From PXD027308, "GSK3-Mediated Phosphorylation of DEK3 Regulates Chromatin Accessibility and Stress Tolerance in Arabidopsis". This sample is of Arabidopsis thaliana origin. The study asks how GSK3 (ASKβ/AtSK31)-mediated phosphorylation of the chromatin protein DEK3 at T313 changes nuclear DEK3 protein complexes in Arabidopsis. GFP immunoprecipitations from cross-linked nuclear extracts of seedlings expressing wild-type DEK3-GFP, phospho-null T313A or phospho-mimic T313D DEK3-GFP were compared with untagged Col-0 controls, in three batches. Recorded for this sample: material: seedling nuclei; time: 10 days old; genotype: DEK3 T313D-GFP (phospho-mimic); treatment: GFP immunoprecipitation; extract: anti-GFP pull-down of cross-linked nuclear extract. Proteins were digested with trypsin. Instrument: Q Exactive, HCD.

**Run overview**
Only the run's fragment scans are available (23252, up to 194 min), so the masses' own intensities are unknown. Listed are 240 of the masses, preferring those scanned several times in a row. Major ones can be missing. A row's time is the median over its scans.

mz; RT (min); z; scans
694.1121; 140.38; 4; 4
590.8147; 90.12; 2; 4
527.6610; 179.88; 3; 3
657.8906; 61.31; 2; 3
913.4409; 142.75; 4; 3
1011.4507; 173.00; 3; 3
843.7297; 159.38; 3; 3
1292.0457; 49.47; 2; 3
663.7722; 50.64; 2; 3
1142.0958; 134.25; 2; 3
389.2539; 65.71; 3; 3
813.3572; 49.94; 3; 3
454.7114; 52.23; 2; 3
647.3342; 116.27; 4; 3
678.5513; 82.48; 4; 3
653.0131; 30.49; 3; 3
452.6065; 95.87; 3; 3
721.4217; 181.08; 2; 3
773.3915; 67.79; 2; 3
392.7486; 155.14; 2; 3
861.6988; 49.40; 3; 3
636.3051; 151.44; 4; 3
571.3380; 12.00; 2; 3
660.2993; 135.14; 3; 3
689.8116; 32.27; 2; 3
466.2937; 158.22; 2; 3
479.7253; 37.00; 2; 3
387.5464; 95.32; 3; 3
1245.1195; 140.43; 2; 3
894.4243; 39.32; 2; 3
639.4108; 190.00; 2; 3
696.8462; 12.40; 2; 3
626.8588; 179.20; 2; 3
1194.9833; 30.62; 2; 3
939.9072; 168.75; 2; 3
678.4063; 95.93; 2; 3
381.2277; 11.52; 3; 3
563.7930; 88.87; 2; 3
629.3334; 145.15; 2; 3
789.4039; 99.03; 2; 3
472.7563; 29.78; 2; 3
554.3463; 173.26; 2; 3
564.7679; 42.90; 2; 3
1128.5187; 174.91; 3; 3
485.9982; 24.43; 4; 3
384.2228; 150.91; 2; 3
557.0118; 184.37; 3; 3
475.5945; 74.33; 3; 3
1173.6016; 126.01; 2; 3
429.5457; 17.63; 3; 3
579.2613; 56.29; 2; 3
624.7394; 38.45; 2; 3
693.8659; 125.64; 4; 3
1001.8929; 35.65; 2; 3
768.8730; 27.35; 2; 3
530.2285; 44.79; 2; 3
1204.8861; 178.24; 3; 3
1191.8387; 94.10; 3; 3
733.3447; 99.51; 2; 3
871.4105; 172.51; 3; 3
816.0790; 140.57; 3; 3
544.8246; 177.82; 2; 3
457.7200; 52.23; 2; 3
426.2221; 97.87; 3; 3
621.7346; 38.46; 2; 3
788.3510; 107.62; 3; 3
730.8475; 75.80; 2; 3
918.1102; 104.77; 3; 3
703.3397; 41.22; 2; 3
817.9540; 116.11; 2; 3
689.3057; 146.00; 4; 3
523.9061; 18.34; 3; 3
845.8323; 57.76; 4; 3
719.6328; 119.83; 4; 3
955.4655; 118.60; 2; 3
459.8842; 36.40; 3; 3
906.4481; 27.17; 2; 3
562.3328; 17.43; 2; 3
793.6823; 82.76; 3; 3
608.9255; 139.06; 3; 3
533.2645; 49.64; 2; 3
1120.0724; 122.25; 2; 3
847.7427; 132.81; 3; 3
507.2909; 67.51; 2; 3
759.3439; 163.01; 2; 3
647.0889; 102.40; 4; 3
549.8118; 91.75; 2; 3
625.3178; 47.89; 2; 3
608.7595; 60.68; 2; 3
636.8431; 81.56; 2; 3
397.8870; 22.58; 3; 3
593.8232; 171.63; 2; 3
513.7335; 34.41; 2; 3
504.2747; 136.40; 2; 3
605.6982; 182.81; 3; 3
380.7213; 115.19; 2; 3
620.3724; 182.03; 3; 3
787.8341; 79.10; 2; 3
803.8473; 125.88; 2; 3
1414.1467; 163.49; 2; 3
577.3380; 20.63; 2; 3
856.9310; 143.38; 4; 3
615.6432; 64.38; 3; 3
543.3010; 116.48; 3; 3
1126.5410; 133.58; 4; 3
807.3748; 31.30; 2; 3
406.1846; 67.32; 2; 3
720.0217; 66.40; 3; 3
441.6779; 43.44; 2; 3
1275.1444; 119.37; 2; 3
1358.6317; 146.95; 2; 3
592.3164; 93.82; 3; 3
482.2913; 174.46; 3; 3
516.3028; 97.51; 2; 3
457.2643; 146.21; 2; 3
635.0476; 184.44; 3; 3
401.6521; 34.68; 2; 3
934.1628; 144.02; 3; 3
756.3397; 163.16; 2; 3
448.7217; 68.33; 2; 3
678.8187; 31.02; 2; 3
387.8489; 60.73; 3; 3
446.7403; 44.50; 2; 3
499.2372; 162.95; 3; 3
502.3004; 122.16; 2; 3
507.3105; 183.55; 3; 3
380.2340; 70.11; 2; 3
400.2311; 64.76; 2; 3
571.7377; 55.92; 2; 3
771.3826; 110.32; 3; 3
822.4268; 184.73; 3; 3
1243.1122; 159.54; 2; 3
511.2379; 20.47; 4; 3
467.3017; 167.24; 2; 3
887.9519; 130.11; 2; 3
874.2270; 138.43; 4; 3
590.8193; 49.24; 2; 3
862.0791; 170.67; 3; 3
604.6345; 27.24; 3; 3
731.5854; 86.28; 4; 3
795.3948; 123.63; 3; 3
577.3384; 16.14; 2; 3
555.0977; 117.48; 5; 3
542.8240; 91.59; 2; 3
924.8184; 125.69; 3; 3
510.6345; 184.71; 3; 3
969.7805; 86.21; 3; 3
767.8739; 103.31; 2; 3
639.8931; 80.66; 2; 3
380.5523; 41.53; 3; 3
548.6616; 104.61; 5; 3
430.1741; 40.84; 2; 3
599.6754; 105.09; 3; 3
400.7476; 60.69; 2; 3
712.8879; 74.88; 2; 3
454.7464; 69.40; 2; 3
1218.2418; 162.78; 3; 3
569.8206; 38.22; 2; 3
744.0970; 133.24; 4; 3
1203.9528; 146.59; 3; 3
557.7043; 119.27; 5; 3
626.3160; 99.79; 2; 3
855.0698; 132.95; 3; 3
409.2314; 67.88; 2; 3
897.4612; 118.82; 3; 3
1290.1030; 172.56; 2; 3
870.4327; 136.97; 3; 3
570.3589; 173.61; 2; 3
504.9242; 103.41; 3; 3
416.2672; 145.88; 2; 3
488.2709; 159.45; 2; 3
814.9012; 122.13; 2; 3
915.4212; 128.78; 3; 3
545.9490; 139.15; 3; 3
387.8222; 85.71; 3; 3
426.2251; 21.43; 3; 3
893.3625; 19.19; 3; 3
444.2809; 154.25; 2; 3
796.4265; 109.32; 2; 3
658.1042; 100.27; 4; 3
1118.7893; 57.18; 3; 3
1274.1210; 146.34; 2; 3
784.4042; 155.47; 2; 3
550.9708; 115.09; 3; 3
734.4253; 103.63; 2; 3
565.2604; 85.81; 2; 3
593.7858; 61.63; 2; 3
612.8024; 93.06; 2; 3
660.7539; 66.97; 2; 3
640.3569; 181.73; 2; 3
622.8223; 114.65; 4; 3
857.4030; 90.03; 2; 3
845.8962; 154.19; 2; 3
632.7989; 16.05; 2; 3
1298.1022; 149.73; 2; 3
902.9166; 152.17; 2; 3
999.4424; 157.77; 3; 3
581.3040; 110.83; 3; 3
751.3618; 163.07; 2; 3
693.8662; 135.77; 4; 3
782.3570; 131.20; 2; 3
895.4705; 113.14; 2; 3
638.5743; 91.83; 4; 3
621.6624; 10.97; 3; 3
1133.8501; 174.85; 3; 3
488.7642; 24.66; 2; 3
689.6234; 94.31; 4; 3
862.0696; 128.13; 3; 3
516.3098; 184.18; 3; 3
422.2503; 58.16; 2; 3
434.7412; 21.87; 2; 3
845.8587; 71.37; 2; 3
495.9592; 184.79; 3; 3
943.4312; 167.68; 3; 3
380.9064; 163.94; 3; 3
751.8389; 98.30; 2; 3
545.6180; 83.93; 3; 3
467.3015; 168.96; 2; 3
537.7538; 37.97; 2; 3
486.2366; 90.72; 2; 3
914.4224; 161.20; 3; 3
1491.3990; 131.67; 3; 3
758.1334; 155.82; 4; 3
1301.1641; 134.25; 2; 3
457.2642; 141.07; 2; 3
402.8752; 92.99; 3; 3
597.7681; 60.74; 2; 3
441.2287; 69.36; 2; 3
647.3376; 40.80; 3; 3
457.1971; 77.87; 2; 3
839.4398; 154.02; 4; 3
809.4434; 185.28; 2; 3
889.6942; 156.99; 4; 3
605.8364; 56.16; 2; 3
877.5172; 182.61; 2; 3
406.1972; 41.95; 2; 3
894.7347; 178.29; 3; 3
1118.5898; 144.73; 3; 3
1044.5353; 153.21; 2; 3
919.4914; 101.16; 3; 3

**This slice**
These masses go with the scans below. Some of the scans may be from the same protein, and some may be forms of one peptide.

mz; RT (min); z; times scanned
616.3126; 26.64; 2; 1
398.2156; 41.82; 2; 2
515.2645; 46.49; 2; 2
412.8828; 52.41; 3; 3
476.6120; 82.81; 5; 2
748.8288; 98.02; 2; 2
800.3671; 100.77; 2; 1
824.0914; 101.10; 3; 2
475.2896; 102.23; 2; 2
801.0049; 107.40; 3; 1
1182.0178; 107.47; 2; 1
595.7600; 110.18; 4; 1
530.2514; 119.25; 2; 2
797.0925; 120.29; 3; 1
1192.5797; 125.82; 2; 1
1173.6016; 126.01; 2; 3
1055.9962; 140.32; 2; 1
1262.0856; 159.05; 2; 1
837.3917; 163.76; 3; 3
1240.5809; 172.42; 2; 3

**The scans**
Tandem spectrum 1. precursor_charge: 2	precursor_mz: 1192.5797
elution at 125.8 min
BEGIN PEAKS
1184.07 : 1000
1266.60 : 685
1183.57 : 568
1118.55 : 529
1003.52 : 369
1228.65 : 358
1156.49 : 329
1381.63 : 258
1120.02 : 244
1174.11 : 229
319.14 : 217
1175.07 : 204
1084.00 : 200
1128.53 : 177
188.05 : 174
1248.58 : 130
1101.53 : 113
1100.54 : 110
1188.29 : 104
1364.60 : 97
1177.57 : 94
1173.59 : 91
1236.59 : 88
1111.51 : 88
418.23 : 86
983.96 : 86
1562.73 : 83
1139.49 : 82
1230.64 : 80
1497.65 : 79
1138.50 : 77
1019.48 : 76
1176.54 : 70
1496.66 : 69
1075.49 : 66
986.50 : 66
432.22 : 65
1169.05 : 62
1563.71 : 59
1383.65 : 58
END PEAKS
Rank 1: NGFIQSLKDDPSQSANLLAEAK + a potassium ion in place of a proton (+37.956 Da) (site open) - uncertain
From: Immunoglobulin G-binding protein A (spa, P38507, Staphylococcus aureus), a common contaminant, if the peptide is right
Annotated peaks:
BEGIN PEAKS
1184.07 : 1000 = precursor-NH3^2
1266.60 : 685 = ?
1183.57 : 568 = precursor-H2O^2
1118.55 : 529 = ?
1003.52 : 369 = b9
1228.65 : 358 = y12
1156.49 : 329 = b10
1381.63 : 258 = y13
1120.02 : 244 = ?
1174.11 : 229 = ?
319.14 : 217 = b3
1175.07 : 204 = ?
1084.00 : 200 = b20^2
1128.53 : 177 = ?
188.05 : 174 = ?
1248.58 : 130 = ?
1101.53 : 113 = ?
1100.54 : 110 = ?
1188.29 : 104 = ?
1364.60 : 97 = y13-NH3
1177.57 : 94 = ?
1173.59 : 91 = ?
1236.59 : 88 = ?
1111.51 : 88 = ?
418.23 : 86 = y4
983.96 : 86 = b18^2
1562.73 : 83 = ?
1139.49 : 82 = b10-NH3
1230.64 : 80 = ?
1497.65 : 79 = y14 isotope
1138.50 : 77 = b10-H2O
1019.48 : 76 = b19^2
1176.54 : 70 = ?
1496.66 : 69 = y14
1075.49 : 66 = b20-NH3^2
986.50 : 66 = b9-NH3
432.22 : 65 = b4
1169.05 : 62 = ?
1563.71 : 59 = ?
1383.65 : 58 = ?
END PEAKS

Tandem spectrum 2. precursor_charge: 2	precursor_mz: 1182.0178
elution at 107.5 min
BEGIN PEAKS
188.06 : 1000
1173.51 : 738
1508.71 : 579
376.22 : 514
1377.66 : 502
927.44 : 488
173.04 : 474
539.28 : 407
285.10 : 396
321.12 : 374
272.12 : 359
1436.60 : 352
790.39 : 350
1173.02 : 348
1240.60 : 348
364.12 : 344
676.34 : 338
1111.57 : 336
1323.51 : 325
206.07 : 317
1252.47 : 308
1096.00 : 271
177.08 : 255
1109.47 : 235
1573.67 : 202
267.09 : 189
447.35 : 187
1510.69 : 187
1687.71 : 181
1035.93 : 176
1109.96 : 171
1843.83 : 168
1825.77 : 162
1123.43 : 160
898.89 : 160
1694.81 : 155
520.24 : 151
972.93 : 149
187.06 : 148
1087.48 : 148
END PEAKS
Rank 1: GDVFTC[+45.9877]SVMHEALHNHYTQK - probable
Annotated peaks:
BEGIN PEAKS
188.06 : 1000 = ?
1173.51 : 738 = precursor-NH3^2
1508.71 : 579 = y12
376.22 : 514 = y3
1377.66 : 502 = y11
927.44 : 488 = y7
173.04 : 474 = ?
539.28 : 407 = y4
285.10 : 396 = ?
321.12 : 374 = ?
272.12 : 359 = b3
1436.60 : 352 = b13
790.39 : 350 = y6
1173.02 : 348 = precursor-H2O^2
1240.60 : 348 = y10
364.12 : 344 = ?
676.34 : 338 = y5
1111.57 : 336 = y9
1323.51 : 325 = b12
206.07 : 317 = ?
1252.47 : 308 = b11
1096.00 : 271 = y18^2
177.08 : 255 = ?
1109.47 : 235 = ?
1573.67 : 202 = b14
267.09 : 189 = ?
447.35 : 187 = ?
1510.69 : 187 = ?
1687.71 : 181 = b15
1035.93 : 176 = b18-H2O^2
1109.96 : 171 = ?
1843.83 : 168 = ?
1825.77 : 162 = y15-H2O
1123.43 : 160 = b10
898.89 : 160 = ?
1694.81 : 155 = y14
520.24 : 151 = b5
972.93 : 149 = y16^2
187.06 : 148 = ?
1087.48 : 148 = y18-NH3^2
END PEAKS

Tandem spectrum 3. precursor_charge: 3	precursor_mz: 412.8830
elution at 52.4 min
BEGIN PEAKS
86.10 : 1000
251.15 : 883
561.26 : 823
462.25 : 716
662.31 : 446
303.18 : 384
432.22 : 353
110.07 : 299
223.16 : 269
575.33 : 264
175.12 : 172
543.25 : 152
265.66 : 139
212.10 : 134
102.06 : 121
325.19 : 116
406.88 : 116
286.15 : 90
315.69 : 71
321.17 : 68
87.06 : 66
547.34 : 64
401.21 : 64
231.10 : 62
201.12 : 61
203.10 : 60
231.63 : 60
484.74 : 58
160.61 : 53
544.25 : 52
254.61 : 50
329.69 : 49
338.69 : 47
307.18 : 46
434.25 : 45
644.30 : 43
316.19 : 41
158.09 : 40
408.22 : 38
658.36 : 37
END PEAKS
Rank 1: HLPNLTEEQR - secure
From: Immunoglobulin G-binding protein A (spa, P38507, Staphylococcus aureus), a common contaminant
Annotated peaks:
BEGIN PEAKS
86.10 : 1000 = imm(L/I)
251.15 : 883 = b2
561.26 : 823 = y4
462.25 : 716 = b4
662.31 : 446 = y5
303.18 : 384 = y2
432.22 : 353 = y3
110.07 : 299 = imm(H)
223.16 : 269 = a2
575.33 : 264 = b5
175.12 : 172 = y1
543.25 : 152 = y4-H2O
265.66 : 139 = ?
212.10 : 134 = int PN
102.06 : 121 = imm(E)
325.19 : 116 = int LPN
406.88 : 116 = precursor-H2O^3
286.15 : 90 = y2-NH3
315.69 : 71 = ?
321.17 : 68 = ?
87.06 : 66 = imm(N)
547.34 : 64 = a5
401.21 : 64 = ?
231.10 : 62 = int TE
201.12 : 61 = ?
203.10 : 60 = int TE-CO
231.63 : 60 = b4^2
484.74 : 58 = y8-H2O^2
160.61 : 53 = ?
544.25 : 52 = ?
254.61 : 50 = ?
329.69 : 49 = b6-H2O^2
338.69 : 47 = b6^2
307.18 : 46 = ?
434.25 : 45 = a4
644.30 : 43 = y5-H2O
316.19 : 41 = ?
158.09 : 40 = y1-NH3
408.22 : 38 = ?
658.36 : 37 = b6-H2O
END PEAKS

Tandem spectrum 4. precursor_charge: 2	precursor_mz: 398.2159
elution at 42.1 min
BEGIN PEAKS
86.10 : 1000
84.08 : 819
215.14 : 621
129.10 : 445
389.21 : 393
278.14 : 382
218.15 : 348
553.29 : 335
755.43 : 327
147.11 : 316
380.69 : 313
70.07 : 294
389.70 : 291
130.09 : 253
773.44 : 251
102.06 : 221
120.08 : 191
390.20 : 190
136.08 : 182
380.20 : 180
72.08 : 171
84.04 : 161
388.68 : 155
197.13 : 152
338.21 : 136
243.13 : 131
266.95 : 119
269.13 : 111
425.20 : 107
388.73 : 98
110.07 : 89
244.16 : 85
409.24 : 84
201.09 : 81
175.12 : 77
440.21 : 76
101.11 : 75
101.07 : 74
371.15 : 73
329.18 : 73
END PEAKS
Rank 1: EILAEAK with a sodium ion in place of a proton (+21.982 Da) (unlocalised) - probable
From: Immunoglobulin G-binding protein A (spa, P38507, Staphylococcus aureus) (or a close relative), a common contaminant
Annotated peaks:
BEGIN PEAKS
86.10 : 1000 = imm(L/I)
84.08 : 819 = imm(K-NH3)
215.14 : 621 = a2
129.10 : 445 = y1-H2O
389.21 : 393 = precursor-H2O^2
278.14 : 382 = ?
218.15 : 348 = y2
553.29 : 335 = y5
755.43 : 327 = ?
147.11 : 316 = y1
380.69 : 313 = ?
70.07 : 294 = ?
389.70 : 291 = precursor-NH3^2
130.09 : 253 = y1-NH3
773.44 : 251 = ?
102.06 : 221 = a1
120.08 : 191 = ?
390.20 : 190 = ?
136.08 : 182 = ?
380.20 : 180 = ?
72.08 : 171 = ?
84.04 : 161 = imm(E-H2O)
388.68 : 155 = ?
197.13 : 152 = ?
338.21 : 136 = b3-H2O
243.13 : 131 = b2
266.95 : 119 = ?
269.13 : 111 = ?
425.20 : 107 = ?
388.73 : 98 = ?
110.07 : 89 = ?
244.16 : 85 = ?
409.24 : 84 = b4-H2O
201.09 : 81 = ?
175.12 : 77 = ?
440.21 : 76 = y4
101.11 : 75 = imm(K)
101.07 : 74 = ?
371.15 : 73 = ?
329.18 : 73 = ?
END PEAKS

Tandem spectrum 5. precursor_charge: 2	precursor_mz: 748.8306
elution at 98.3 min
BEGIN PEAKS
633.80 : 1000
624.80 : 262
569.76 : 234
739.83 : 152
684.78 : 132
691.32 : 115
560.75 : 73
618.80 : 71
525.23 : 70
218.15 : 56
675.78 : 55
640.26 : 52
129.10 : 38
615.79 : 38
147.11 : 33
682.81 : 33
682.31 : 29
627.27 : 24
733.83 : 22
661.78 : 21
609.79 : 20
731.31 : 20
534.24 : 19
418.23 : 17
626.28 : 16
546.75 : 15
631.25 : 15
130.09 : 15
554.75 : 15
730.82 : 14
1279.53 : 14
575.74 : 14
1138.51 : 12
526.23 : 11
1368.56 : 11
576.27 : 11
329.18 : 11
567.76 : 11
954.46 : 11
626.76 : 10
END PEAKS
Rank 1: no reliable match

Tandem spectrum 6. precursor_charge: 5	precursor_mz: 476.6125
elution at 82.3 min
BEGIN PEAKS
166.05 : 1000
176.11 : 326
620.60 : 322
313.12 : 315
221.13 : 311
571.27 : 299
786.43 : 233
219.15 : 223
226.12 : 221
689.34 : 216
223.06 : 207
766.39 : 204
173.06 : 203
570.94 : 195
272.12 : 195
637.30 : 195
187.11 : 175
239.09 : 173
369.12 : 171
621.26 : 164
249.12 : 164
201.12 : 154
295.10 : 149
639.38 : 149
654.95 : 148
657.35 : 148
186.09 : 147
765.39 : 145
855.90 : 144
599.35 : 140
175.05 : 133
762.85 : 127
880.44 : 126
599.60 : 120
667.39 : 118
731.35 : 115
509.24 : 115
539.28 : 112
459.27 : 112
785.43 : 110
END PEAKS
Rank 1: GDVFTC[+45.9877]SVM[+15.9949]HEALHNHYTQK - probable
Annotated peaks:
BEGIN PEAKS
166.05 : 1000 = ?
176.11 : 326 = ?
620.60 : 322 = y15^3
313.12 : 315 = ?
221.13 : 311 = ?
571.27 : 299 = y14^3 isotope
786.43 : 233 = ?
219.15 : 223 = ?
226.12 : 221 = y5^3
689.34 : 216 = y11^2
223.06 : 207 = ?
766.39 : 204 = ?
173.06 : 203 = b2
570.94 : 195 = y14^3
272.12 : 195 = b3
637.30 : 195 = ?
187.11 : 175 = ?
239.09 : 173 = ?
369.12 : 171 = ?
621.26 : 164 = ?
249.12 : 164 = ?
201.12 : 154 = ?
295.10 : 149 = ?
639.38 : 149 = ?
654.95 : 148 = ?
657.35 : 148 = ?
186.09 : 147 = ?
765.39 : 145 = ?
855.90 : 144 = y14^2
599.35 : 140 = ?
175.05 : 133 = ?
762.85 : 127 = y12^2
880.44 : 126 = ?
599.60 : 120 = ?
667.39 : 118 = ?
731.35 : 115 = ?
509.24 : 115 = ?
539.28 : 112 = y4
459.27 : 112 = ?
785.43 : 110 = ?
END PEAKS

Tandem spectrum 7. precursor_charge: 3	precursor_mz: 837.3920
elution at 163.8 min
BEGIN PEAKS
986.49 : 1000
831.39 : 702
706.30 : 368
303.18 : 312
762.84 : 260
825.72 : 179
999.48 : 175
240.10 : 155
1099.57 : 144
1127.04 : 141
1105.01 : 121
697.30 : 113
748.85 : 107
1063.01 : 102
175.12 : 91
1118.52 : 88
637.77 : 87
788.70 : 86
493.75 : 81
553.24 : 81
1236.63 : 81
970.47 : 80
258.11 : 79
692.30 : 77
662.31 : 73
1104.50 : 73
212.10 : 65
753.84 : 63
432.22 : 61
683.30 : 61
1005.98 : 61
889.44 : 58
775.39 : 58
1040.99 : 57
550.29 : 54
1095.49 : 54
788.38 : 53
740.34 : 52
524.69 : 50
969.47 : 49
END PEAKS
Relative to scan 3, the neutral mass is about 1273.53 Da heavier. Shared peaks include scan 3's y1, y2, y3 and y5.
Rank 1: EQQNAFYEILHLPNLTEEQR with a calcium ion in place of two protons (+37.947 Da); the site is not settled - probable
From: Immunoglobulin G-binding protein A (spa, P38507, Staphylococcus aureus), a common contaminant
Annotated peaks:
BEGIN PEAKS
986.49 : 1000 = y8
831.39 : 702 = precursor-H2O^3
706.30 : 368 = b11^2
303.18 : 312 = y2
762.84 : 260 = b12^2
825.72 : 179 = ?
999.48 : 175 = ?
240.10 : 155 = b2-H2O
1099.57 : 144 = y9
1127.04 : 141 = y18^2
1105.01 : 121 = b18^2 isotope
697.30 : 113 = b11-H2O^2
748.85 : 107 = ?
1063.01 : 102 = y17^2
175.12 : 91 = y1
1118.52 : 88 = y18-NH3^2
637.77 : 87 = ?
788.70 : 86 = ?
493.75 : 81 = y8^2
553.24 : 81 = b5-H2O
1236.63 : 81 = y10
970.47 : 80 = y15^2
258.11 : 79 = b2
692.30 : 77 = ?
662.31 : 73 = y5
1104.50 : 73 = b18^2
212.10 : 65 = int PN
753.84 : 63 = b12-H2O^2
432.22 : 61 = y3
683.30 : 61 = ?
1005.98 : 61 = y16^2
889.44 : 58 = y7
775.39 : 58 = y6
1040.99 : 57 = ?
550.29 : 54 = y9^2
1095.49 : 54 = b18-H2O^2
788.38 : 53 = ?
740.34 : 52 = ?
524.69 : 50 = ?
969.47 : 49 = y8-NH3
END PEAKS

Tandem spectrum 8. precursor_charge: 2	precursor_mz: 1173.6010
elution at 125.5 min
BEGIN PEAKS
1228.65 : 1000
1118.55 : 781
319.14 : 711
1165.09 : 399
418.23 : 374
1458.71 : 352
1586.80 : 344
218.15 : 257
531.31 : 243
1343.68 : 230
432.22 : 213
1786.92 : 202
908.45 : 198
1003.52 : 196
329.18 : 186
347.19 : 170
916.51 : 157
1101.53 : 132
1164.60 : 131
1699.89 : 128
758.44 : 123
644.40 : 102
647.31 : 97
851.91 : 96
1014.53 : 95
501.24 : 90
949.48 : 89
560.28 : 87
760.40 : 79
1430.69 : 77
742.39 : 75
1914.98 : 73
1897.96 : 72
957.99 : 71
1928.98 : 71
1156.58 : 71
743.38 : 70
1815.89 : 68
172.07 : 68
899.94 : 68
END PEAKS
Rank 1: NGFIQSLKDDPSQSANLLAEAK - secure
From: Immunoglobulin G-binding protein A (spa, P38507, Staphylococcus aureus), a common contaminant
Annotated peaks:
BEGIN PEAKS
1228.65 : 1000 = y12
1118.55 : 781 = b10
319.14 : 711 = b3
1165.09 : 399 = precursor-NH3^2
418.23 : 374 = y4
1458.71 : 352 = y14
1586.80 : 344 = y15
218.15 : 257 = y2
531.31 : 243 = y5
1343.68 : 230 = y13
432.22 : 213 = b4
1786.92 : 202 = y17
908.45 : 198 = b17^2
1003.52 : 196 = b9
329.18 : 186 = y3-H2O
347.19 : 170 = y3
916.51 : 157 = y9
1101.53 : 132 = b10-NH3
1164.60 : 131 = precursor-H2O^2
1699.89 : 128 = y16
758.44 : 123 = y7
644.40 : 102 = y6
647.31 : 97 = b6
851.91 : 96 = b16^2
1014.53 : 95 = y19^2
501.24 : 90 = ?
949.48 : 89 = y18-NH3^2
560.28 : 87 = b5
760.40 : 79 = b7
1430.69 : 77 = b13
742.39 : 75 = b7-H2O
1914.98 : 73 = y18
1897.96 : 72 = y18-NH3
957.99 : 71 = y18^2
1928.98 : 71 = b18
1156.58 : 71 = ?
743.38 : 70 = b7-NH3
1815.89 : 68 = b17
172.07 : 68 = b2
899.94 : 68 = b17-NH3^2
END PEAKS

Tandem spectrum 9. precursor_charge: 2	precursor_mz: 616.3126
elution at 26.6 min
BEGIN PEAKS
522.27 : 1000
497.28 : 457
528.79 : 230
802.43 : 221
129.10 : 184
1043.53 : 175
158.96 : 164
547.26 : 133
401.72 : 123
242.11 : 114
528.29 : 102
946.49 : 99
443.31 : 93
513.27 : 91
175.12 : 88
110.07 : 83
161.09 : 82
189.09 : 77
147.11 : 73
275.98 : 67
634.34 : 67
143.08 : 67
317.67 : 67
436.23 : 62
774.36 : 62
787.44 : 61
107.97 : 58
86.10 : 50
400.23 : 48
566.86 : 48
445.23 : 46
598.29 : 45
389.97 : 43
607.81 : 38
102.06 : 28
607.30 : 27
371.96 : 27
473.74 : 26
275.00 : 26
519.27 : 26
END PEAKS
Rank 1: STPGSPAHPPGAR - secure
From: Phospholipase-like protein (PEARLI 4) family protein (At4g38550, A0A1P8B5D8)
Annotated peaks:
BEGIN PEAKS
522.27 : 1000 = y11^2
497.28 : 457 = y5
528.79 : 230 = ?
802.43 : 221 = y8
129.10 : 184 = ?
1043.53 : 175 = y11
158.96 : 164 = ?
547.26 : 133 = int PGSPAH
401.72 : 123 = y8^2
242.11 : 114 = int PGS
528.29 : 102 = ?
946.49 : 99 = y10
443.31 : 93 = ?
513.27 : 91 = y11-H2O^2
175.12 : 88 = y1
110.07 : 83 = imm(H)
161.09 : 82 = a2
189.09 : 77 = b2
147.11 : 73 = ?
275.98 : 67 = ?
634.34 : 67 = y6
143.08 : 67 = ?
317.67 : 67 = y6^2
436.23 : 62 = y9-H2O^2
774.36 : 62 = ?
787.44 : 61 = ?
107.97 : 58 = ?
86.10 : 50 = ?
400.23 : 48 = y4
566.86 : 48 = ?
445.23 : 46 = y9^2
598.29 : 45 = b7
389.97 : 43 = ?
607.81 : 38 = precursor-H2O^2 isotope
102.06 : 28 = ?
607.30 : 27 = precursor-H2O^2
371.96 : 27 = ?
473.74 : 26 = y10^2
275.00 : 26 = ?
519.27 : 26 = ?
END PEAKS

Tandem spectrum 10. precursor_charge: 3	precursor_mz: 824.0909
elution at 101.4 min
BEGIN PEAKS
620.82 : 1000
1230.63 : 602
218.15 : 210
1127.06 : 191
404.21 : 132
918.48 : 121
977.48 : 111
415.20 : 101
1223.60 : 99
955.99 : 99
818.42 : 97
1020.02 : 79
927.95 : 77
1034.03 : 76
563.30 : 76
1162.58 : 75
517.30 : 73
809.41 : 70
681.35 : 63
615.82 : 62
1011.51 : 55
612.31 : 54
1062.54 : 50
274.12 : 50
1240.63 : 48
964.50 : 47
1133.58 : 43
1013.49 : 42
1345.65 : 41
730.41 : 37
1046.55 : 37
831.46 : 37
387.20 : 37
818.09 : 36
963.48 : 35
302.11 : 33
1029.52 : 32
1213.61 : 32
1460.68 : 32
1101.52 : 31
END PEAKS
Rank 1: no reliable match

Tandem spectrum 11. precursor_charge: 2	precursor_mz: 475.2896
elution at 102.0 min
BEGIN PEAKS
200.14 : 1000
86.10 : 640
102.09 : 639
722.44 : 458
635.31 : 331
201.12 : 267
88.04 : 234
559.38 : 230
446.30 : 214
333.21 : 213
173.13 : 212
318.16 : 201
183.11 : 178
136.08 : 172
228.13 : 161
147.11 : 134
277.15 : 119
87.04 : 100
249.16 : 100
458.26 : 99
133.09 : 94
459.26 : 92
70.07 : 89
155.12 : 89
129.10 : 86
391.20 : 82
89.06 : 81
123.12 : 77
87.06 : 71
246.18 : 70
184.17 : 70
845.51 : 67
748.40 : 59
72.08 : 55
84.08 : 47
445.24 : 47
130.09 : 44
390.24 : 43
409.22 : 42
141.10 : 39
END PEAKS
Rank 1: NLYIISVK - secure
From: Large ribosomal subunit protein uL14x/uL14z/uL14y (RPL23A, P49690)
Annotated peaks:
BEGIN PEAKS
200.14 : 1000 = a2
86.10 : 640 = imm(L/I)
102.09 : 639 = ?
722.44 : 458 = y6
635.31 : 331 = ?
201.12 : 267 = int IS
88.04 : 234 = ?
559.38 : 230 = y5
446.30 : 214 = y4
333.21 : 213 = y3
173.13 : 212 = int IS-CO
318.16 : 201 = ?
183.11 : 178 = int IS-H2O
136.08 : 172 = imm(Y)
228.13 : 161 = b2
147.11 : 134 = y1
277.15 : 119 = int LY
87.04 : 100 = ?
249.16 : 100 = int LY-CO
458.26 : 99 = ?
133.09 : 94 = ?
459.26 : 92 = ?
70.07 : 89 = ?
155.12 : 89 = ?
129.10 : 86 = y1-H2O
391.20 : 82 = b3
89.06 : 81 = ?
123.12 : 77 = ?
87.06 : 71 = a1
246.18 : 70 = y2
184.17 : 70 = ?
845.51 : 67 = ?
748.40 : 59 = ?
72.08 : 55 = imm(V)
84.08 : 47 = imm(K-NH3)
445.24 : 47 = ?
130.09 : 44 = y1-NH3
390.24 : 43 = int LYI
409.22 : 42 = ?
141.10 : 39 = ?
END PEAKS

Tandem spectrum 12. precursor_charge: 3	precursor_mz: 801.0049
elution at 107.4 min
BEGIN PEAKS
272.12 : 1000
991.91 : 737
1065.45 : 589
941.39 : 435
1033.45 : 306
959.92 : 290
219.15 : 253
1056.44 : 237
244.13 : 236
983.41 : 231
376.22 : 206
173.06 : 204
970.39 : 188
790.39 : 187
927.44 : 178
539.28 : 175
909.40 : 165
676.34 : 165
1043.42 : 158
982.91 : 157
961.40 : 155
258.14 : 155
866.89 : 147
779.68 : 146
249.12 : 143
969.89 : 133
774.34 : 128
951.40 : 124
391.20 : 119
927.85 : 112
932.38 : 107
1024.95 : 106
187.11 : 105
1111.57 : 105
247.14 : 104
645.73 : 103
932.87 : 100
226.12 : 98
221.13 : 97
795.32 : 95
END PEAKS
Rank 1: GDVFTC[Methylthio]SVMHEALHNHYTQK with a potassium ion in place of a proton (+37.956 Da); the site is not settled - uncertain
Annotated peaks:
BEGIN PEAKS
272.12 : 1000 = b3
991.91 : 737 = y16^2
1065.45 : 589 = y17^2
941.39 : 435 = y15^2
1033.45 : 306 = ?
959.92 : 290 = ?
219.15 : 253 = int VF-CO
1056.44 : 237 = y17-H2O^2
244.13 : 236 = a3
983.41 : 231 = y16-NH3^2
376.22 : 206 = y3
173.06 : 204 = b2
970.39 : 188 = ?
790.39 : 187 = y6
927.44 : 178 = y7
539.28 : 175 = y4
909.40 : 165 = ?
676.34 : 165 = y5
1043.42 : 158 = ?
982.91 : 157 = y16-H2O^2
961.40 : 155 = ?
258.14 : 155 = y2-NH3
866.89 : 147 = y14^2
779.68 : 146 = ?
249.12 : 143 = int FT
969.89 : 133 = ?
774.34 : 128 = ?
951.40 : 124 = ?
391.20 : 119 = ?
927.85 : 112 = ?
932.38 : 107 = y15-H2O^2
1024.95 : 106 = ?
187.11 : 105 = int SV
1111.57 : 105 = y9
247.14 : 104 = int VF
645.73 : 103 = b11^2
932.87 : 100 = y15-NH3^2
226.12 : 98 = ?
221.13 : 97 = int FT-CO
795.32 : 95 = precursor-NH3^3
END PEAKS

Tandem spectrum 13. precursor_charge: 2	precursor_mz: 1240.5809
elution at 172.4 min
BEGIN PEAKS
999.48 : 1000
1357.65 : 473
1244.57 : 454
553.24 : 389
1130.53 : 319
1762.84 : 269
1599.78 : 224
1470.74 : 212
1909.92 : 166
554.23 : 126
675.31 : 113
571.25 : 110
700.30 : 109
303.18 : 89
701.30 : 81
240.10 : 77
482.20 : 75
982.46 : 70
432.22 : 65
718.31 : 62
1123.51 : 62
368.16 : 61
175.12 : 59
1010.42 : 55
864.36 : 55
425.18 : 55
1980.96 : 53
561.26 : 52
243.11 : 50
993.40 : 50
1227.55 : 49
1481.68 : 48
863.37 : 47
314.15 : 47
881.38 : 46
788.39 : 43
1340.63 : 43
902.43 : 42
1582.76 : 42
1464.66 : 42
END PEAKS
Rank 1: EQQNAFYEILNMPNLNEEQR - secure
From: Immunoglobulin G-binding protein A (spa, P38507, Staphylococcus aureus), a common contaminant
Annotated peaks:
BEGIN PEAKS
999.48 : 1000 = y8
1357.65 : 473 = y11
1244.57 : 454 = y10
553.24 : 389 = b5-H2O
1130.53 : 319 = y9
1762.84 : 269 = y14
1599.78 : 224 = y13
1470.74 : 212 = y12
1909.92 : 166 = y15
554.23 : 126 = ?
675.31 : 113 = y5
571.25 : 110 = b5
700.30 : 109 = b6-H2O
303.18 : 89 = y2
701.30 : 81 = b6-NH3
240.10 : 77 = b2-H2O
482.20 : 75 = b4-H2O
982.46 : 70 = y8-NH3
432.22 : 65 = y3
718.31 : 62 = b6
1123.51 : 62 = b9
368.16 : 61 = b3-H2O
175.12 : 59 = y1
1010.42 : 55 = b8
864.36 : 55 = b7-NH3
425.18 : 55 = ?
1980.96 : 53 = y16
561.26 : 52 = y4
243.11 : 50 = int QN
993.40 : 50 = b8-NH3
1227.55 : 49 = y10-NH3
1481.68 : 48 = b12
863.37 : 47 = b7-H2O
314.15 : 47 = int QNA
881.38 : 46 = b7
788.39 : 43 = y6
1340.63 : 43 = y11-NH3
902.43 : 42 = y7
1582.76 : 42 = y13-NH3
1464.66 : 42 = ?
END PEAKS

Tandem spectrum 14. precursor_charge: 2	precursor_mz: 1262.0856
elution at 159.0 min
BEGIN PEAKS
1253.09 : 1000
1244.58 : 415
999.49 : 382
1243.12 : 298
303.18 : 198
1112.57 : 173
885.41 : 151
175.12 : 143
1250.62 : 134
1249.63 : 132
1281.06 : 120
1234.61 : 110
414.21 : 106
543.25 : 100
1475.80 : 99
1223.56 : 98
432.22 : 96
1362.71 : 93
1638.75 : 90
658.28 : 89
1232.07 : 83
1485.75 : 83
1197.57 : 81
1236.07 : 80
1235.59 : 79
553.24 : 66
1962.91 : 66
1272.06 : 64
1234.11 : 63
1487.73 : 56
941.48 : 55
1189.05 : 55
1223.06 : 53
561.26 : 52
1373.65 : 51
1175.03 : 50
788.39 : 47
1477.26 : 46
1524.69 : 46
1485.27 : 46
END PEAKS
Rank 1: EQQNAFYEILHLPNLNEEQR plus a potassium ion in place of a proton (+37.956 Da), site not determined - probable
From: Immunoglobulin G-binding protein A (spa, P38507, Staphylococcus aureus), a common contaminant
Annotated peaks:
BEGIN PEAKS
1253.09 : 1000 = precursor-H2O^2
1244.58 : 415 = ?
999.49 : 382 = y8
1243.12 : 298 = ?
303.18 : 198 = y2
1112.57 : 173 = y9
885.41 : 151 = y7-NH3
175.12 : 143 = y1
1250.62 : 134 = y10 isotope
1249.63 : 132 = y10
1281.06 : 120 = ?
1234.61 : 110 = ?
414.21 : 106 = y3-H2O
543.25 : 100 = y4-H2O
1475.80 : 99 = y12
1223.56 : 98 = ?
432.22 : 96 = y3
1362.71 : 93 = y11
1638.75 : 90 = ?
658.28 : 89 = y5-NH3
1232.07 : 83 = ?
1485.75 : 83 = ?
1197.57 : 81 = ?
1236.07 : 80 = ?
1235.59 : 79 = ?
553.24 : 66 = ?
1962.91 : 66 = b16
1272.06 : 64 = ?
1234.11 : 63 = ?
1487.73 : 56 = ?
941.48 : 55 = ?
1189.05 : 55 = ?
1223.06 : 53 = ?
561.26 : 52 = y4
1373.65 : 51 = ?
1175.03 : 50 = b19^2
788.39 : 47 = y6
1477.26 : 46 = ?
1524.69 : 46 = b12
1485.27 : 46 = ?
END PEAKS

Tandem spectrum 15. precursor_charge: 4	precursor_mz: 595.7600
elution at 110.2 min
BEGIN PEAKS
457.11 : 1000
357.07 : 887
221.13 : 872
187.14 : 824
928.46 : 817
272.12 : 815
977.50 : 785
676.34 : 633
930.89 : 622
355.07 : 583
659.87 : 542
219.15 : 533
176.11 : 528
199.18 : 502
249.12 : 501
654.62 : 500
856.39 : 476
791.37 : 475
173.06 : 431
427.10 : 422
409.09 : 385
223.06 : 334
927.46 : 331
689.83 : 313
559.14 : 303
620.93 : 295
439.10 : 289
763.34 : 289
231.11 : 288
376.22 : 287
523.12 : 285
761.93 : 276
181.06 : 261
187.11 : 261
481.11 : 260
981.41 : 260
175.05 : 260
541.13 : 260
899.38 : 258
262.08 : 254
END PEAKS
Relative to scan 6, the neutral mass is about 0.98 Da heavier. Recurring here: that scan's b2 and b3. Moved by the same mass, divided by the ion's charge: scan 6's y11^2 to 689.83, y12^2 to 763.34, y14^2 to 856.39, y15^3 to 620.93.
Rank 1: GDVFTC[+45.9877]SVM[+15.9949]HEALHN[+0.9840]HYTQK - probable
Annotated peaks:
BEGIN PEAKS
457.11 : 1000 = ?
357.07 : 887 = ?
221.13 : 872 = ?
187.14 : 824 = ?
928.46 : 817 = ?
272.12 : 815 = b3
977.50 : 785 = ?
676.34 : 633 = y5
930.89 : 622 = y15^2
355.07 : 583 = ?
659.87 : 542 = ?
219.15 : 533 = ?
176.11 : 528 = ?
199.18 : 502 = ?
249.12 : 501 = ?
654.62 : 500 = y16^3
856.39 : 476 = y14^2
791.37 : 475 = y6
173.06 : 431 = b2
427.10 : 422 = ?
409.09 : 385 = ?
223.06 : 334 = ?
927.46 : 331 = ?
689.83 : 313 = y11^2
559.14 : 303 = ?
620.93 : 295 = y15^3
439.10 : 289 = ?
763.34 : 289 = y12^2
231.11 : 288 = ?
376.22 : 287 = y3
523.12 : 285 = ?
761.93 : 276 = ?
181.06 : 261 = ?
187.11 : 261 = ?
481.11 : 260 = ?
981.41 : 260 = y16^2
175.05 : 260 = ?
541.13 : 260 = ?
899.38 : 258 = ?
262.08 : 254 = ?
END PEAKS

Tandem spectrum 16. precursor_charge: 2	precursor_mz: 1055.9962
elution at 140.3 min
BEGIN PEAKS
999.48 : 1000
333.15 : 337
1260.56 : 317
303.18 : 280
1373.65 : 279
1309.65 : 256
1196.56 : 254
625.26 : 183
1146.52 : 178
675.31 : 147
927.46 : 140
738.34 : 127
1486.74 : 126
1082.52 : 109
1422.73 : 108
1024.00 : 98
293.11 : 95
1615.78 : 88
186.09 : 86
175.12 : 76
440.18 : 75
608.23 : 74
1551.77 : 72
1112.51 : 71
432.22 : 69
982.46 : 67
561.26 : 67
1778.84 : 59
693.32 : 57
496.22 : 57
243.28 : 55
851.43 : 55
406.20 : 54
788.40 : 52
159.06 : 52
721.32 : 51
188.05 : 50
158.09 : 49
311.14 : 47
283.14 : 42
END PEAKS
Against scan 13, this peptide measures about 369.17 Da lighter. Recurring here: scan 13's y1, y2, y3, y4, y5, y6 and y8. Shifted by that mass: scan 13's b12 to 1112.51 (b9 here).
Rank 1: NAFYEILNM[Oxidation]PNLNEEQR - secure
From: Immunoglobulin G-binding protein A (spa, P38507, Staphylococcus aureus), a common contaminant
Annotated peaks:
BEGIN PEAKS
999.48 : 1000 = y8
333.15 : 337 = b3
1260.56 : 317 = y10
303.18 : 280 = y2
1373.65 : 279 = y11
1309.65 : 256 = y11-CH4SO
1196.56 : 254 = y10-CH4SO
625.26 : 183 = b5
1146.52 : 178 = y9
675.31 : 147 = y5
927.46 : 140 = ?
738.34 : 127 = b6
1486.74 : 126 = y12
1082.52 : 109 = y9-CH4SO
1422.73 : 108 = y12-CH4SO
1024.00 : 98 = precursor-CH4SO^2
293.11 : 95 = int YE
1615.78 : 88 = y13
186.09 : 86 = b2
175.12 : 76 = y1
440.18 : 75 = int FYE
608.23 : 74 = b5-NH3
1551.77 : 72 = y13-CH4SO
1112.51 : 71 = b9
432.22 : 69 = y3
982.46 : 67 = y8-NH3
561.26 : 67 = y4
1778.84 : 59 = y14
693.32 : 57 = ?
496.22 : 57 = b4
243.28 : 55 = ?
851.43 : 55 = b7
406.20 : 54 = int YEI
788.40 : 52 = y6
159.06 : 52 = ?
721.32 : 51 = b6-NH3
188.05 : 50 = ?
158.09 : 49 = a2
311.14 : 47 = int FY
283.14 : 42 = int FY-CO
END PEAKS

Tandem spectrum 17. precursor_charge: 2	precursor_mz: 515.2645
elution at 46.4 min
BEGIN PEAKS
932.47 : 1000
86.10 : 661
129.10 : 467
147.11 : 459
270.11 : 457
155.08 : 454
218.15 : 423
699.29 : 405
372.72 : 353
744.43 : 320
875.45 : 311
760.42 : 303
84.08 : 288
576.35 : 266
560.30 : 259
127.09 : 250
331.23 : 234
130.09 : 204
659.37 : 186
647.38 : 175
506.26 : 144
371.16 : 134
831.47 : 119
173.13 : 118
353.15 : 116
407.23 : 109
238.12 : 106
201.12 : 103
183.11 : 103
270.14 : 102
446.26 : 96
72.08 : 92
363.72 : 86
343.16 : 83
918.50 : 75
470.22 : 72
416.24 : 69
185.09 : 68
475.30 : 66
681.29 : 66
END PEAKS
Rank 1: PGDTVNDIAK - secure
From: Immunoglobulin G-binding protein A (spa, P38507, Staphylococcus aureus), a common contaminant
Annotated peaks:
BEGIN PEAKS
932.47 : 1000 = y9
86.10 : 661 = imm(L/I)
129.10 : 467 = y1-H2O
147.11 : 459 = y1
270.11 : 457 = b3
155.08 : 454 = b2
218.15 : 423 = y2
699.29 : 405 = b7
372.72 : 353 = ?
744.43 : 320 = ?
875.45 : 311 = y8
760.42 : 303 = y7
84.08 : 288 = imm(K-NH3)
576.35 : 266 = ?
560.30 : 259 = y5
127.09 : 250 = a2
331.23 : 234 = y3
130.09 : 204 = y1-NH3
659.37 : 186 = y6
647.38 : 175 = ?
506.26 : 144 = precursor-H2O^2
371.16 : 134 = b4
831.47 : 119 = ?
173.13 : 118 = ?
353.15 : 116 = b4-H2O
407.23 : 109 = ?
238.12 : 106 = ?
201.12 : 103 = y2-NH3
183.11 : 103 = ?
270.14 : 102 = ?
446.26 : 96 = y4
72.08 : 92 = imm(V)
363.72 : 86 = ?
343.16 : 83 = a4
918.50 : 75 = ?
470.22 : 72 = b5
416.24 : 69 = ?
185.09 : 68 = ?
475.30 : 66 = ?
681.29 : 66 = b7-H2O
END PEAKS

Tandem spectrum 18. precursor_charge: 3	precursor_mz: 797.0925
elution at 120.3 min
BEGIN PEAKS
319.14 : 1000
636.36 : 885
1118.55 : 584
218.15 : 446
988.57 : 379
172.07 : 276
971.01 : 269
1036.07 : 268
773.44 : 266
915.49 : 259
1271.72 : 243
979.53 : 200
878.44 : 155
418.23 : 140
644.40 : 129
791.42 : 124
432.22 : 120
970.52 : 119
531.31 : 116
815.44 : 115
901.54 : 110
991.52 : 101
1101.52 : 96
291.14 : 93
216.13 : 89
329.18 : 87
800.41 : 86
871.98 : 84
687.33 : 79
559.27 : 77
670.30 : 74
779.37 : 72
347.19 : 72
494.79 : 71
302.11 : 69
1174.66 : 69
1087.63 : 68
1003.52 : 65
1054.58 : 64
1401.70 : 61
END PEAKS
Rank 1: NGFIQSLKDDPSVSKEILAEAK - secure
From: Immunoglobulin G-binding protein A (spa, P38507, Staphylococcus aureus), a common contaminant
Annotated peaks:
BEGIN PEAKS
319.14 : 1000 = b3
636.36 : 885 = y12^2
1118.55 : 584 = b10
218.15 : 446 = y2
988.57 : 379 = y9
172.07 : 276 = b2
971.01 : 269 = y18-NH3^2
1036.07 : 268 = y19^2
773.44 : 266 = y7
915.49 : 259 = y17^2
1271.72 : 243 = y12
979.53 : 200 = y18^2
878.44 : 155 = ?
418.23 : 140 = y4
644.40 : 129 = y6
791.42 : 124 = ?
432.22 : 120 = b4
970.52 : 119 = y18-H2O^2
531.31 : 116 = y5
815.44 : 115 = y15^2
901.54 : 110 = y8
991.52 : 101 = ?
1101.52 : 96 = b10-NH3
291.14 : 93 = a3
216.13 : 89 = int SK
329.18 : 87 = y3-H2O
800.41 : 86 = ?
871.98 : 84 = y16^2
687.33 : 79 = ?
559.27 : 77 = ?
670.30 : 74 = ?
779.37 : 72 = ?
347.19 : 72 = y3
494.79 : 71 = y9^2
302.11 : 69 = b3-NH3
1174.66 : 69 = y11
1087.63 : 68 = y10
1003.52 : 65 = b9
1054.58 : 64 = ?
1401.70 : 61 = b13
END PEAKS

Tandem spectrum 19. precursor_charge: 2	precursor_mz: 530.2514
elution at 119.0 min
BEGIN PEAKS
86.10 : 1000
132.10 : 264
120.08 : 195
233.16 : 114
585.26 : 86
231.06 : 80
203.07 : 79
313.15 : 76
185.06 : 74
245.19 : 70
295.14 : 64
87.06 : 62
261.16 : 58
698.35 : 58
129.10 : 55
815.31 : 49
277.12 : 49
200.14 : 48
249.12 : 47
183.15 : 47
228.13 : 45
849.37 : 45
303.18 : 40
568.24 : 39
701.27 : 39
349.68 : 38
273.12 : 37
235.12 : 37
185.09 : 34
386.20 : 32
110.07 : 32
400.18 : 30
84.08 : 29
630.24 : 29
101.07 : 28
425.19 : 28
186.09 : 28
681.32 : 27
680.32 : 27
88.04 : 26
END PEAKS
Rank 1: DDPSQSANLL - secure
From: Immunoglobulin G-binding protein A (spa, P38507, Staphylococcus aureus), a common contaminant
Annotated peaks:
BEGIN PEAKS
86.10 : 1000 = imm(L/I)
132.10 : 264 = y1
120.08 : 195 = ?
233.16 : 114 = ?
585.26 : 86 = int PSQSAN
231.06 : 80 = b2
203.07 : 79 = a2
313.15 : 76 = int PSQ
185.06 : 74 = ?
245.19 : 70 = y2
295.14 : 64 = int PSQ-H2O
87.06 : 62 = imm(N)
261.16 : 58 = ?
698.35 : 58 = ?
129.10 : 55 = ?
815.31 : 49 = b8
277.12 : 49 = ?
200.14 : 48 = int NL-CO
249.12 : 47 = ?
183.15 : 47 = ?
228.13 : 45 = int NL
849.37 : 45 = ?
303.18 : 40 = ?
568.24 : 39 = ?
701.27 : 39 = b7
349.68 : 38 = ?
273.12 : 37 = int SAN
235.12 : 37 = ?
185.09 : 34 = int PS
386.20 : 32 = int SANL
110.07 : 32 = ?
400.18 : 30 = int PSQS
84.08 : 29 = ?
630.24 : 29 = b6
101.07 : 28 = imm(Q)
425.19 : 28 = ?
186.09 : 28 = int AN
681.32 : 27 = ?
680.32 : 27 = ?
88.04 : 26 = a1
END PEAKS

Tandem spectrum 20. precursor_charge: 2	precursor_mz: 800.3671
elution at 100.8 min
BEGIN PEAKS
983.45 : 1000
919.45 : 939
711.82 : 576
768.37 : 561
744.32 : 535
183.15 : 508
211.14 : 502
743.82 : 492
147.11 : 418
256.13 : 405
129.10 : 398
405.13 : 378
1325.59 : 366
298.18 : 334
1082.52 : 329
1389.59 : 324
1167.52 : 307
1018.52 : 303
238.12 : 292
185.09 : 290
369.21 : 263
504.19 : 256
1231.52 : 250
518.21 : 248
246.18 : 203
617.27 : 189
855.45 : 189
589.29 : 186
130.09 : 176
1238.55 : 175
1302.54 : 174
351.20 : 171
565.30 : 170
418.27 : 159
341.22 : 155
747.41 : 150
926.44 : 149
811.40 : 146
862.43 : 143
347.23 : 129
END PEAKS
Rank 1: LPSAC[+45.9877]VGDM[+15.9949]VM[+15.9949]ATVK - probable
From: Large ribosomal subunit protein uL14x/uL14z/uL14y (RPL23A, P49690)
Annotated peaks:
BEGIN PEAKS
983.45 : 1000 = y9
919.45 : 939 = y9-CH4SO
711.82 : 576 = y14-CH4SO^2
768.37 : 561 = precursor-CH4SO^2
744.32 : 535 = y14^2 isotope
183.15 : 508 = a2
211.14 : 502 = b2
743.82 : 492 = y14^2
147.11 : 418 = y1
256.13 : 405 = int PSA
129.10 : 398 = y1-H2O
405.13 : 378 = int PSAC[+45.9877]
1325.59 : 366 = y13-CH4SO
298.18 : 334 = b3
1082.52 : 329 = y10
1389.59 : 324 = y13
1167.52 : 307 = y11-CH4SO
1018.52 : 303 = y10-CH4SO
238.12 : 292 = int PSA-H2O
185.09 : 290 = int PS
369.21 : 263 = b4
504.19 : 256 = int PSAC[+45.9877]V
1231.52 : 250 = y11
518.21 : 248 = b5
246.18 : 203 = y2
617.27 : 189 = b6
855.45 : 189 = ?
589.29 : 186 = a6
130.09 : 176 = y1-NH3
1238.55 : 175 = y12-CH4SO
1302.54 : 174 = y12
351.20 : 171 = b4-H2O
565.30 : 170 = y5
418.27 : 159 = y4
341.22 : 155 = a4
747.41 : 150 = y7-CH4SO
926.44 : 149 = y8
811.40 : 146 = y7
862.43 : 143 = y8-CH4SO
347.23 : 129 = y3
END PEAKS

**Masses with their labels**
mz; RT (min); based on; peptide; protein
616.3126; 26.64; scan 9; STPGSPAHPPGAR; Phospholipase-like protein (PEARLI 4) family protein (A0A1P8B5D8)
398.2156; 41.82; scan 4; EILAEAK and a sodium ion in place of a proton (+21.982 Da), position not fixed by the fragments; spa of Staphylococcus aureus (or a close relative), a contaminant
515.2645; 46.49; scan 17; PGDTVNDIAK; spa of Staphylococcus aureus, a contaminant
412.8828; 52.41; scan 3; HLPNLTEEQR; spa of Staphylococcus aureus, a contaminant
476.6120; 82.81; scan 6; GDVFTC[+45.9877]SVM[+15.9949]HEALHNHYTQK; -
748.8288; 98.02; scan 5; unassigned; -
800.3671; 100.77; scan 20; LPSAC[+45.9877]VGDM[+15.9949]VM[+15.9949]ATVK; RPL23A
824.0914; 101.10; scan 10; unassigned; -
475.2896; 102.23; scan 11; NLYIISVK; RPL23A
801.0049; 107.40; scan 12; GDVFTC[Methylthio]SVMHEALHNHYTQK + a potassium ion in place of a proton (+37.956 Da) (site open) (only a guess); -
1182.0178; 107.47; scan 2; GDVFTC[+45.9877]SVMHEALHNHYTQK; -
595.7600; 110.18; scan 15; GDVFTC[+45.9877]SVM[+15.9949]HEALHN[+0.9840]HYTQK; -
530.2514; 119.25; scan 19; DDPSQSANLL; spa of Staphylococcus aureus, a contaminant
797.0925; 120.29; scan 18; NGFIQSLKDDPSVSKEILAEAK; spa of Staphylococcus aureus, a contaminant
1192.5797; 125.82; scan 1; NGFIQSLKDDPSQSANLLAEAK with a potassium ion in place of a proton (+37.956 Da); the site is not settled (only a guess); spa of Staphylococcus aureus, a contaminant, if the peptide is right
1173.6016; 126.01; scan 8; NGFIQSLKDDPSQSANLLAEAK; spa of Staphylococcus aureus, a contaminant
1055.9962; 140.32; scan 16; NAFYEILNM[Oxidation]PNLNEEQR; spa of Staphylococcus aureus, a contaminant
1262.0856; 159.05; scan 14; EQQNAFYEILHLPNLNEEQR and a potassium ion in place of a proton (+37.956 Da), position not fixed by the fragments; spa of Staphylococcus aureus, a contaminant
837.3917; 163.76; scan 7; EQQNAFYEILHLPNLTEEQR + a calcium ion in place of two protons (+37.947 Da) (site open); spa of Staphylococcus aureus, a contaminant
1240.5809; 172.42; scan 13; EQQNAFYEILNMPNLNEEQR; spa of Staphylococcus aureus, a contaminant

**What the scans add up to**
- Scans 3, 4, 7, 8, 13, 14, 16, 17, 18 and 19: 10 peptides of Immunoglobulin G-binding protein A (spa, P38507, Staphylococcus aureus), a common contaminant. These scans cover residues 161-202, 219-238, 277-318 and 419-428 of its 508 residues. 1 of the peptides could also come from a close relative. Scan 1 may belong here too.
- Scans 11 and 20: 2 peptides of Large ribosomal subunit protein uL14x/uL14z/uL14y (RPL23A, P49690). These scans cover residues 36-43 and 52-66 of its 140 residues.